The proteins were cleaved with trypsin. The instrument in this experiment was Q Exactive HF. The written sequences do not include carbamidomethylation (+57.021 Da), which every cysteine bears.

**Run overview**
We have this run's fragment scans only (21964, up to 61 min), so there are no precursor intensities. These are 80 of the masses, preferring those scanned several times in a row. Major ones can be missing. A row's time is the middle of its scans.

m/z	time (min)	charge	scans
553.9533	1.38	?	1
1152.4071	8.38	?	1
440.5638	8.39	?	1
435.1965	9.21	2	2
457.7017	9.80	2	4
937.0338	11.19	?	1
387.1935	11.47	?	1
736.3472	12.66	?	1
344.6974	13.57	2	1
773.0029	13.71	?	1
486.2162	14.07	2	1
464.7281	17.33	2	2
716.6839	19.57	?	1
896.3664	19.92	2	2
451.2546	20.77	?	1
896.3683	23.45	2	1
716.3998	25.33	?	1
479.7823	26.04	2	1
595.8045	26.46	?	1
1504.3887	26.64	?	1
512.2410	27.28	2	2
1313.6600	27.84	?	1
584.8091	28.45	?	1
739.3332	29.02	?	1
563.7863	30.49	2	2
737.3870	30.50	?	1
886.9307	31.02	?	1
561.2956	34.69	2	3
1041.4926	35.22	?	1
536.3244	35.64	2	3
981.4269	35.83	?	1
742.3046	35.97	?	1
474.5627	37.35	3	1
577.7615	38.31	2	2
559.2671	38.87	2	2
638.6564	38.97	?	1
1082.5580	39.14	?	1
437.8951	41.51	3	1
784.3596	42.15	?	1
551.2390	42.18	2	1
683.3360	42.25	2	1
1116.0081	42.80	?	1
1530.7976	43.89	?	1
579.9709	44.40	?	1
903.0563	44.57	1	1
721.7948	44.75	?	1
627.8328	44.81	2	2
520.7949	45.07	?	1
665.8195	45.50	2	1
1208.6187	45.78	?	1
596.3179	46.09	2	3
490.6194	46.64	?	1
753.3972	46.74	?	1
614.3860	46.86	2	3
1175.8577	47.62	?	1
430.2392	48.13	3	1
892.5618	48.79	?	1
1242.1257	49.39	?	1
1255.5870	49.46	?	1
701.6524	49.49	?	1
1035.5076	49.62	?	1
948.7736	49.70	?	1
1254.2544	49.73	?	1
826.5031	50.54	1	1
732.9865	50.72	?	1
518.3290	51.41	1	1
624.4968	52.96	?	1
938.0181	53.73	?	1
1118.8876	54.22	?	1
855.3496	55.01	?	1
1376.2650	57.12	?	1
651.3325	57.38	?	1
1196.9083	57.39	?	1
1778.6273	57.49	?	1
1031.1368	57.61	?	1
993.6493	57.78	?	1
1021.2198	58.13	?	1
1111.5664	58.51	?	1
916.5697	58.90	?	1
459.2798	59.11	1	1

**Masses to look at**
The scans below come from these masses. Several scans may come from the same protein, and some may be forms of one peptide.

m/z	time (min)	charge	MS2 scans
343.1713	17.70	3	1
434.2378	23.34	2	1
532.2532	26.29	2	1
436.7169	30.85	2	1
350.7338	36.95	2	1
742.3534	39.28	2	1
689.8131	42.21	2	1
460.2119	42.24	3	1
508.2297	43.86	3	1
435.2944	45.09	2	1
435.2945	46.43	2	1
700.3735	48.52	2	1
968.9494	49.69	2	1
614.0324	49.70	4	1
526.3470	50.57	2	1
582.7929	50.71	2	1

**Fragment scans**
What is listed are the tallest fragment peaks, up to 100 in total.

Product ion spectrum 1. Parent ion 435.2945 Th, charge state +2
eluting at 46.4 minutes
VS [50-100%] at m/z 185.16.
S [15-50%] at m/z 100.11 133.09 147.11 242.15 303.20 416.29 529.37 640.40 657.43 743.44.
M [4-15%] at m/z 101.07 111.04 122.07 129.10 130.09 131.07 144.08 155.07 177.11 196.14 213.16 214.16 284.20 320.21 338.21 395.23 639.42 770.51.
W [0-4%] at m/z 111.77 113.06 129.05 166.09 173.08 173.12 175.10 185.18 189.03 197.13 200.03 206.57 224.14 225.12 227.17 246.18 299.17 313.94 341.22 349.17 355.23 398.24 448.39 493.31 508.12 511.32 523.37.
Assigned peaks: {"147.11": "y1", "246.18": "y2", "303.20": "y3", "416.29": "y4", "529.37": "y5", "657.43": "y6", "770.51": "y7", "213.16": "b2", "341.22": "b3", "129.10": "y1-H2O", "130.09": "y1-NH3", "640.40": "y6-NH3", "185.16": "a2", "214.16": "int. IQ-CO", "227.17": "int. IL", "242.15": "int. IQ", "284.20": "int. ILG", "355.23": "int. IQI", "101.07": "imm(Q)"}
Possible identities:
#1 VIQILGVK (0.99)

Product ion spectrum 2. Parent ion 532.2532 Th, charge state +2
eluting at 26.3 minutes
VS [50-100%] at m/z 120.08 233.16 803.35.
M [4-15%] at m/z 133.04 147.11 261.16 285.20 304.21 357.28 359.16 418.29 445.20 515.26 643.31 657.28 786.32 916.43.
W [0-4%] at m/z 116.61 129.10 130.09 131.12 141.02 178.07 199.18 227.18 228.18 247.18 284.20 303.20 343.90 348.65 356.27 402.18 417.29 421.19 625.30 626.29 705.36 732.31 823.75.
Assigned peaks: {"359.16": "y4", "515.26": "y5", "643.31": "y6", "803.35": "y7", "402.18": "y7++", "916.43": "y8", "261.16": "b2", "421.19": "b3", "705.36": "b5", "625.30": "y6-H2O", "626.29": "y6-NH3", "786.32": "y7-NH3", "233.16": "a2", "445.20": "int. CQR", "120.08": "imm(F)", "133.04": "imm(C(cam))"}
Possible identities:
#1 FLCQRPDGA (0.99)

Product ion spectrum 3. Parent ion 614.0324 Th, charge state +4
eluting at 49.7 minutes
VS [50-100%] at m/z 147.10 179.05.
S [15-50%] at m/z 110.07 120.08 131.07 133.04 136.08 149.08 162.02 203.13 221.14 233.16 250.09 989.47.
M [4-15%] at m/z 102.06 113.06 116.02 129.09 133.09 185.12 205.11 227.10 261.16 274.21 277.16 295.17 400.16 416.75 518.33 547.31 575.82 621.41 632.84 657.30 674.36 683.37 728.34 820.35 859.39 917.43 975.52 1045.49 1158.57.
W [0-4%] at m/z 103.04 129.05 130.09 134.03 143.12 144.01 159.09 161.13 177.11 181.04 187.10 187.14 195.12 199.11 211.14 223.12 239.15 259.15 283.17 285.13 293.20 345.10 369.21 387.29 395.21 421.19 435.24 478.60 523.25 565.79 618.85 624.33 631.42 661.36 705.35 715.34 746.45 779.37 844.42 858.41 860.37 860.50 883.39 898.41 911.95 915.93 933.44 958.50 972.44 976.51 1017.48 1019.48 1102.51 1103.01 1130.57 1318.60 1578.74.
Relative to scan 2, this peptide measures about 1389.61 Da heavier. Recurring here: scan 2's b2, b3 and b5.
Assigned peaks: {"179.05": "y1", "250.09": "y2", "261.16": "b2", "421.19": "b3", "705.35": "b5", "917.43": "b7", "1045.49": "b9", "523.25": "b9++", "1158.57": "b10", "858.41": "b15++", "989.47": "b17++", "1102.51": "b19++", "233.16": "a2", "395.21": "int. GSLH", "400.16": "int. HFD", "102.06": "imm(E)", "110.07": "imm(H)", "120.08": "imm(F)", "133.04": "imm(C(cam))", "136.08": "imm(Y)", "1103.01": "b19++ 13C"}
Possible identities:
#1 FLCQRPDGALYGSLHFDPEAC (0.99)

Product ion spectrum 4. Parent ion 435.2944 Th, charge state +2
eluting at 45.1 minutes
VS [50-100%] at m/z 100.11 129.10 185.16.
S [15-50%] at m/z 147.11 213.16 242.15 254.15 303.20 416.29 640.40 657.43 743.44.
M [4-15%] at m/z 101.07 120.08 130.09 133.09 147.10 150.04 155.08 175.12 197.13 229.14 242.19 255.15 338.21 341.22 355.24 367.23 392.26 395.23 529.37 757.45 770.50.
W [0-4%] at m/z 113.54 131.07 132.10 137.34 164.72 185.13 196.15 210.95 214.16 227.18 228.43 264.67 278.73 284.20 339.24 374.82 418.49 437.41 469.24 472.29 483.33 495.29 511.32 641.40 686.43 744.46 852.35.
The same precursor as scan 1. Recurring here: that scan's b2, b3, y1, y3, y4, y5 and y6.
Assigned peaks: {"147.11": "y1", "303.20": "y3", "416.29": "y4", "529.37": "y5", "657.43": "y6", "213.16": "b2", "341.22": "b3", "129.10": "y1-H2O", "130.09": "y1-NH3", "640.40": "y6-NH3", "185.16": "a2", "284.20": "int. ILG", "355.24": "int. IQI", "101.07": "imm(Q)"}
Possible identities:
#1 VIQILGVK (0.99)

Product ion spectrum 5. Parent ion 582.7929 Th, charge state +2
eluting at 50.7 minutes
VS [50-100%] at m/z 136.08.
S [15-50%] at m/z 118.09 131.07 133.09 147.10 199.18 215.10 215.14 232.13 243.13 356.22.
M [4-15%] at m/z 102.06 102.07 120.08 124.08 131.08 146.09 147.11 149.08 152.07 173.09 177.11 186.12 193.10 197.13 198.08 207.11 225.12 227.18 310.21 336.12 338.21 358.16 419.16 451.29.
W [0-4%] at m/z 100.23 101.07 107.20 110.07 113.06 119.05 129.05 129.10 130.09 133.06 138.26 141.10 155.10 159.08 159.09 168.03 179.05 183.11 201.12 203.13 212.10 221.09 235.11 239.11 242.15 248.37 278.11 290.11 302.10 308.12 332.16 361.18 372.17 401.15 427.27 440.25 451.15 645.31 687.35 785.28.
Assigned peaks: {"118.09": "y1", "232.13": "y2", "243.13": "b2", "356.22": "b3", "215.10": "y2-NH3", "225.12": "b2-H2O", "338.21": "b3-H2O", "451.29": "b4-H2O", "102.06": "a1", "215.14": "a2", "193.10": "int. GY-CO", "199.18": "int. LL-CO", "221.09": "int. GY", "227.18": "int. LL", "278.11": "int. YN", "302.10": "int. EDG", "336.12": "int. DGY", "358.16": "int. LED", "136.08": "imm(Y)"}
Possible identities:
#1 ELLLEDGYNV (0.30)

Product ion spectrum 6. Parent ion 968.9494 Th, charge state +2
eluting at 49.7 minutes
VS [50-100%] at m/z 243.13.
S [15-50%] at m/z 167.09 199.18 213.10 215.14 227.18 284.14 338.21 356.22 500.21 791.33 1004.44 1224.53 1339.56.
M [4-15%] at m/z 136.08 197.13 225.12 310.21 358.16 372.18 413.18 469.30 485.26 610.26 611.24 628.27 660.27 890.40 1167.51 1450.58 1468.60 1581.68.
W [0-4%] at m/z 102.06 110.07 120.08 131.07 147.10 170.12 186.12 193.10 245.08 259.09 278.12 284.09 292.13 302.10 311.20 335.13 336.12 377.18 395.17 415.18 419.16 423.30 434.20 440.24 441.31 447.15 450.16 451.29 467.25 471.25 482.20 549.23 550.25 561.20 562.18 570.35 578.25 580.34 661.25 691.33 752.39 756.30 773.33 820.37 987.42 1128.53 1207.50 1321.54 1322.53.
Assigned peaks: {"213.10": "y2", "284.14": "y3", "413.18": "y4", "500.21": "y5", "628.27": "y6", "791.33": "y7", "890.40": "y8", "1004.44": "y9", "1167.51": "y10", "1224.53": "y11", "1339.56": "y12", "1468.60": "y13", "1581.68": "y14", "243.13": "b2", "356.22": "b3", "469.30": "b4", "395.17": "y4-H2O", "482.20": "y5-H2O", "610.26": "y6-H2O", "611.24": "y6-NH3", "773.33": "y7-H2O", "987.42": "y9-NH3", "1207.50": "y11-NH3", "1321.54": "y12-H2O", "1322.53": "y12-NH3", "1450.58": "y13-H2O", "225.12": "b2-H2O", "338.21": "b3-H2O", "451.29": "b4-H2O", "580.34": "b5-H2O", "752.39": "b7-H2O", "102.06": "a1", "215.14": "a2", "441.31": "a4", "199.18": "int. LL-CO", "227.18": "int. LL", "245.08": "int. ED", "278.12": "int. YN", "284.09": "int. EDG-H2O", "292.13": "int. YQ", "302.10": "int. EDG", "335.13": "int. GYN", "336.12": "int. DGY", "358.16": "int. LED", "377.18": "int. YNV", "415.18": "int. LEDG", "434.20": "int. GYNV", "450.16": "int. DGYN", "471.25": "int. LLED", "110.07": "imm(H)", "136.08": "imm(Y)"}
Possible identities:
#1 ELLLEDGYNVYQSEAHG (0.99)

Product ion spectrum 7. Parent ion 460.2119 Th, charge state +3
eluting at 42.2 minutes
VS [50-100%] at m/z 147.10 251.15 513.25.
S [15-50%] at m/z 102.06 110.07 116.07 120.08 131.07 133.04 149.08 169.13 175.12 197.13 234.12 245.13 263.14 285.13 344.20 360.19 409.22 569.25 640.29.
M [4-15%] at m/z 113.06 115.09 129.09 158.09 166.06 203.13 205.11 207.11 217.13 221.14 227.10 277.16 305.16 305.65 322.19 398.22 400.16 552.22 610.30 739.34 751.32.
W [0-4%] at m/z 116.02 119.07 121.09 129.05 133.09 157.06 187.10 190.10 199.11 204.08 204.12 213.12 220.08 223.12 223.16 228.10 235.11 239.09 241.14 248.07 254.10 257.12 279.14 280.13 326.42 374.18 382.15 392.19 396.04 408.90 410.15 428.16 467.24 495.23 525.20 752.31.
Assigned peaks: {"175.12": "y1", "322.19": "y2", "409.22": "y3", "569.25": "y4", "285.13": "y4++", "640.29": "y5", "251.15": "b2", "398.22": "b3", "513.25": "b4", "257.12": "b4++", "610.30": "b5", "305.65": "b5++", "739.34": "b6", "158.09": "y1-NH3", "305.16": "y2-NH3", "392.19": "y3-NH3", "552.22": "y4-NH3", "751.32": "y6-H2O", "752.31": "y6-NH3", "495.23": "b4-H2O", "223.16": "a2", "199.11": "int. PE-CO", "207.11": "int. SF-CO", "220.08": "int. CS-CO", "227.10": "int. PE", "235.11": "int. SF", "248.07": "int. CS", "400.16": "int. HFD", "102.06": "imm(E)", "110.07": "imm(H)", "120.08": "imm(F)", "133.04": "imm(C(cam))"}
Possible identities:
#1 LHFDPEACSFR (0.99)

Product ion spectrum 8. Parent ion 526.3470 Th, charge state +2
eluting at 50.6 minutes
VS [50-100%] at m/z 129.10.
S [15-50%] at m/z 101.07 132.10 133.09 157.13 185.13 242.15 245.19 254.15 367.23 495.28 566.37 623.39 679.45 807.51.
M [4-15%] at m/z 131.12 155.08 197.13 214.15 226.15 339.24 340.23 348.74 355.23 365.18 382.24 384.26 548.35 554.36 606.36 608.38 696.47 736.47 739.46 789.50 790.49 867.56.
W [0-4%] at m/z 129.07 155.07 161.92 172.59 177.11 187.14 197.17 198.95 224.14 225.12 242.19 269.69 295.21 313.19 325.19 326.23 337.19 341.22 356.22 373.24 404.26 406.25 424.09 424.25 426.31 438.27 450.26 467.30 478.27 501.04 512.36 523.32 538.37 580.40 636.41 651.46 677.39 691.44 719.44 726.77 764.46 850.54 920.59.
Assigned peaks: {"132.10": "y1", "245.19": "y2", "373.24": "y3", "867.56": "y8", "185.13": "b2", "467.30": "b5", "566.37": "b6", "679.45": "b7", "340.23": "b7++", "807.51": "b8", "404.26": "b8++", "920.59": "b9", "355.23": "y3-H2O", "356.22": "y3-NH3", "850.54": "y8-NH3", "295.21": "b3-H2O", "548.35": "b6-H2O", "789.50": "b8-H2O", "790.49": "b8-NH3", "157.13": "a2", "538.37": "a6", "254.15": "int. PGV", "339.24": "int. LKP", "341.22": "int. VIQ", "367.23": "int. PGVI", "382.24": "int. KPGV", "101.07": "imm(Q)"}
Possible identities:
#1 ALKPGVIQIL (0.99)

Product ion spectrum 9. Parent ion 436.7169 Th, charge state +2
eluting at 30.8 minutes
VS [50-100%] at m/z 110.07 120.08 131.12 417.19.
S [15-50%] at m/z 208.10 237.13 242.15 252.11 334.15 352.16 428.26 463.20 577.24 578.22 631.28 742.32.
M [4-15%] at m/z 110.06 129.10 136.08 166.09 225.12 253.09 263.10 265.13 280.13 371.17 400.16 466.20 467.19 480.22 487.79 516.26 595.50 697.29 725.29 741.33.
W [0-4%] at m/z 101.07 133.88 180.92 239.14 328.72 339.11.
Assigned peaks: {"166.09": "y1", "280.13": "y2", "417.19": "y3", "516.26": "y4", "631.28": "y5", "242.15": "b2", "263.10": "y2-NH3", "400.16": "y3-NH3", "741.33": "y6-H2O", "742.32": "y6-NH3", "371.17": "y6-H2O++", "225.12": "b2-NH3", "237.13": "int. VH", "252.11": "int. HN", "352.16": "int. DVH", "466.20": "int. DVHN", "101.07": "imm(Q)", "110.07": "imm(H)", "120.08": "imm(F)"}
Possible identities:
#1 LQDVHNF (0.99)

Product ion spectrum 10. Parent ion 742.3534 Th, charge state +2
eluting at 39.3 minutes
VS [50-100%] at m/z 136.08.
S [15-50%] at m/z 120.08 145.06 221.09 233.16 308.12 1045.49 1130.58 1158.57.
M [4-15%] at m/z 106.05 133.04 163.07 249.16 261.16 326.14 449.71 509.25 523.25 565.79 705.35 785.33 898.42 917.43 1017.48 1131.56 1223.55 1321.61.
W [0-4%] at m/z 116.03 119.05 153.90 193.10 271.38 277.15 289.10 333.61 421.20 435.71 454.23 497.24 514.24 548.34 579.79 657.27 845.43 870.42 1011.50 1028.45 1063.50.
Against scan 2, this peptide measures about 420.20 Da heavier. Recurring here: that scan's b2, b3 and b5. Moved by the same mass: that scan's y7 to 1223.55 (y11 here).
Assigned peaks: {"106.05": "y1", "163.07": "y2", "326.14": "y3", "1223.55": "y11", "261.16": "b2", "421.20": "b3", "705.35": "b5", "917.43": "b7", "1045.49": "b9", "523.25": "b9++", "1158.57": "b10", "579.79": "b10++", "145.06": "y2-H2O", "308.12": "y3-H2O", "1028.45": "b9-NH3", "514.24": "b9-H2O++", "233.16": "a2", "1130.58": "a10", "193.10": "int. YG-CO", "221.09": "int. YG", "249.16": "int. LY-CO", "277.15": "int. LY", "289.10": "int. CQ", "454.23": "int. PDGAL", "120.08": "imm(F)", "133.04": "imm(C(cam))", "136.08": "imm(Y)"}
Possible identities:
#1 FLCQRPDGALYGS (0.99)

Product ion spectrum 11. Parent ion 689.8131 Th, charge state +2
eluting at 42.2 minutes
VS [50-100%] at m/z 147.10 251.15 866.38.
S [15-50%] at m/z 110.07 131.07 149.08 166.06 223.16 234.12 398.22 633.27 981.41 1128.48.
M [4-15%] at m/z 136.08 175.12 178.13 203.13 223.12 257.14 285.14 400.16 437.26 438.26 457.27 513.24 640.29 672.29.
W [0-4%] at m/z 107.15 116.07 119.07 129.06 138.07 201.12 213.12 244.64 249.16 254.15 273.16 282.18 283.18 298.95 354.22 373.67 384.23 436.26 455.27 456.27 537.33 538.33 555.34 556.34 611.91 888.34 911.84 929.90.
Same neutral mass as scan 7, in a different charge state and at about the same time. The peaks in common include that scan's b2, b3, b4, y1 and y5.
Assigned peaks: {"175.12": "y1", "640.29": "y5", "866.38": "y7", "981.41": "y8", "1128.48": "y9", "633.27": "y10++", "251.15": "b2", "398.22": "b3", "513.24": "b4", "223.16": "a2", "257.14": "int. HF-CO", "285.14": "int. HF", "400.16": "int. HFD", "110.07": "imm(H)"}
Possible identities:
#1 LHFDPEACSFR (0.99)

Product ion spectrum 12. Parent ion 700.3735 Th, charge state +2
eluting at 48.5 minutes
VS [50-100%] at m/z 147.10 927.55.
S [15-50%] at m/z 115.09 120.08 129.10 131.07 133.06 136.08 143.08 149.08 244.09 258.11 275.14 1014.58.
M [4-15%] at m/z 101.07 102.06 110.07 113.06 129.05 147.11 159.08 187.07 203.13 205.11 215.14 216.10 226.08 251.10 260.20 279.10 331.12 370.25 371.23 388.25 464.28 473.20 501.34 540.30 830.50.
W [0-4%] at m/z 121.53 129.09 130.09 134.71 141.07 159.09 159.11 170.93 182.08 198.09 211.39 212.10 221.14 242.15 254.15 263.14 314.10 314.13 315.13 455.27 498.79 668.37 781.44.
Assigned peaks: {"147.11": "y1", "260.20": "y2", "388.25": "y3", "501.34": "y4", "830.50": "y7", "927.55": "y8", "464.28": "y8++", "1014.58": "y9", "143.08": "b2", "258.11": "b3", "473.20": "b5", "129.10": "y1-H2O", "130.09": "y1-NH3", "370.25": "y3-H2O", "371.23": "y3-NH3", "455.27": "y8-H2O++", "498.79": "y9-H2O++", "115.09": "a2", "314.13": "int. SPE", "315.13": "int. ADQ", "331.12": "int. DQS", "540.30": "int. PESLL", "101.07": "imm(Q)", "102.06": "imm(E)"}
Possible identities:
#1 AADQSPESLLQLK (0.99)

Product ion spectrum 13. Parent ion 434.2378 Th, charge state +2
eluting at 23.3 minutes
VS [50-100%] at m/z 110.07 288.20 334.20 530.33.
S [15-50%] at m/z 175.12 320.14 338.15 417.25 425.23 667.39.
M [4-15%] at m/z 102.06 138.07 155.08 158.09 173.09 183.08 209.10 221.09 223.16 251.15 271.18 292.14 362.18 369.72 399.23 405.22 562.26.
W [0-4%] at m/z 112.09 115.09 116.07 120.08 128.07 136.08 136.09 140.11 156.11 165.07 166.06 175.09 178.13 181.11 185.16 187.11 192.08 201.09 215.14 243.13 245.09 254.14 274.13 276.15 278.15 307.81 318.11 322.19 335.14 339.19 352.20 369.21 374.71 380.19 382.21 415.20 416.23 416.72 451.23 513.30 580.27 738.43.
Assigned peaks: {"175.12": "y1", "288.20": "y2", "417.25": "y3", "530.33": "y4", "667.39": "y5", "334.20": "y5++", "738.43": "y6", "369.72": "y6++", "201.09": "b2", "338.15": "b3", "451.23": "b4", "580.27": "b5", "158.09": "y1-NH3", "271.18": "y2-NH3", "399.23": "y3-H2O", "513.30": "y4-NH3", "183.08": "b2-H2O", "320.14": "b3-H2O", "562.26": "b5-H2O", "102.06": "a1", "173.09": "a2", "425.23": "precursor-H2O++", "181.11": "int. AH-CO", "209.10": "int. AH", "215.14": "int. LE-CO", "223.16": "int. HL-CO", "243.13": "int. LE", "251.15": "int. HL", "322.19": "int. AHL", "362.18": "int. HLE-H2O", "380.19": "int. HLE", "110.07": "imm(H)", "112.09": "imm(R-NH3)"}
Possible identities:
#1 EAHLEIR (0.99)

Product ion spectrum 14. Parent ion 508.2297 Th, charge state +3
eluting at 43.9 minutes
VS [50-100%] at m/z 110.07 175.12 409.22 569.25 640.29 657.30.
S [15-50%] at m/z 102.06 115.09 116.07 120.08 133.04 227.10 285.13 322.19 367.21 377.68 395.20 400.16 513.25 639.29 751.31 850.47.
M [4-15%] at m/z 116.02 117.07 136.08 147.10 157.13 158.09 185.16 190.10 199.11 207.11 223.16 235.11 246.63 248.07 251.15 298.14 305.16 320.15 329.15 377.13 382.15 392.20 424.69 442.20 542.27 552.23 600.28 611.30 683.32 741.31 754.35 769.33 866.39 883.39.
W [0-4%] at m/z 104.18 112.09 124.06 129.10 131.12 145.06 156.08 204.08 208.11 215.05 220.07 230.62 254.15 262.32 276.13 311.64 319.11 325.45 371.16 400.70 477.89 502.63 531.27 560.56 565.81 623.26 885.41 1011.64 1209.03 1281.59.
Relative to scan 7, this peptide measures about 144.05 Da heavier. Shared peaks include scan 7's y1, y2, y3, y4, y4++ and y5. Shifted by that mass, divided by the ion's charge: that scan's b2 to 395.20 (b4 here), b3 to 542.27 (b5 here), b4 to 657.30 (b6 here), b4++ to 329.15 (b6++ here), b5 to 754.35 (b7 here).
Assigned peaks: {"175.12": "y1", "322.19": "y2", "409.22": "y3", "569.25": "y4", "285.13": "y4++", "640.29": "y5", "769.33": "y6", "866.39": "y7", "145.06": "b2", "395.20": "b4", "542.27": "b5", "657.30": "b6", "329.15": "b6++", "754.35": "b7", "377.68": "b7++", "883.39": "b8", "442.20": "b8++", "158.09": "y1-NH3", "305.16": "y2-NH3", "392.20": "y3-NH3", "552.23": "y4-NH3", "276.13": "y4-H2O++", "623.26": "y5-NH3", "311.64": "y5-H2O++", "751.31": "y6-H2O", "424.69": "y7-H2O++", "639.29": "b6-H2O", "320.15": "b6-H2O++", "117.07": "a2", "367.21": "a4", "199.11": "int. PE-CO", "207.11": "int. SF-CO", "220.07": "int. CS-CO", "223.16": "int. LH-CO", "227.10": "int. PE", "235.11": "int. SF", "248.07": "int. CS", "251.15": "int. LH", "298.14": "int. PEA", "319.11": "int. ACS", "400.16": "int. HFD", "513.25": "int. LHFD", "102.06": "imm(E)", "110.07": "imm(H)", "112.09": "imm(R-NH3)", "120.08": "imm(F)", "133.04": "imm(C(cam))", "208.11": "int. SF-CO 13C"}
Possible identities:
#1 GSLHFDPEACSFR (0.99)

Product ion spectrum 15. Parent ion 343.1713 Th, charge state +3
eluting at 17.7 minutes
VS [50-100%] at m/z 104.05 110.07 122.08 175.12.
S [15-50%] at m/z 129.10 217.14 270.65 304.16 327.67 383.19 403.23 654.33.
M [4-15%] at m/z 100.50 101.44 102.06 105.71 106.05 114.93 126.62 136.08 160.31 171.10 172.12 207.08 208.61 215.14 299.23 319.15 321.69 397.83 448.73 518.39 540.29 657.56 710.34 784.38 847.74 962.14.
Assigned peaks: {"175.12": "y1", "304.16": "y2", "403.23": "y3", "540.29": "y4", "270.65": "y4++", "654.33": "y5", "327.67": "y5++", "448.73": "y7++", "319.15": "y5-NH3++", "383.19": "y6-H2O++", "217.14": "a2", "102.06": "imm(E)", "104.05": "imm(M)", "110.07": "imm(H)"}
Possible identities:
#1 MLENHVER (0.99)

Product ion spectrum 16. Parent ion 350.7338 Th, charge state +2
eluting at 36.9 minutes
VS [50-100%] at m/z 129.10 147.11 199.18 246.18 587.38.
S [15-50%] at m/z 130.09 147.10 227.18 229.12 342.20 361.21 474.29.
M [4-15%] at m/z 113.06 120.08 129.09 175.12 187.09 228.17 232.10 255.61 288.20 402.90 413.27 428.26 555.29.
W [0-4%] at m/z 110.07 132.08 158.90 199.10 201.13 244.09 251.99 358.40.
Assigned peaks: nothing assigned
Possible identities: unknown

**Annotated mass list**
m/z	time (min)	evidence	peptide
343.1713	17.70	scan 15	MLENHVER
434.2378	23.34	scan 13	EAHLEIR
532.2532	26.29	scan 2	FLCQRPDGA
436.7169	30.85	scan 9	LQDVHNF
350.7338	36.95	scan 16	not assigned
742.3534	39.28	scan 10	FLCQRPDGALYGS
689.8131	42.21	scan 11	LHFDPEACSFR
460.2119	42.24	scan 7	LHFDPEACSFR
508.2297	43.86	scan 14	GSLHFDPEACSFR
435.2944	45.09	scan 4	VIQILGVK
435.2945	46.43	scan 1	VIQILGVK
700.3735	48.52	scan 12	AADQSPESLLQLK
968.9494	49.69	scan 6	ELLLEDGYNVYQSEAHG
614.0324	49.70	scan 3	FLCQRPDGALYGSLHFDPEAC
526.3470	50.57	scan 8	ALKPGVIQIL
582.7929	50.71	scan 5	ELLLEDGYNV (only a guess)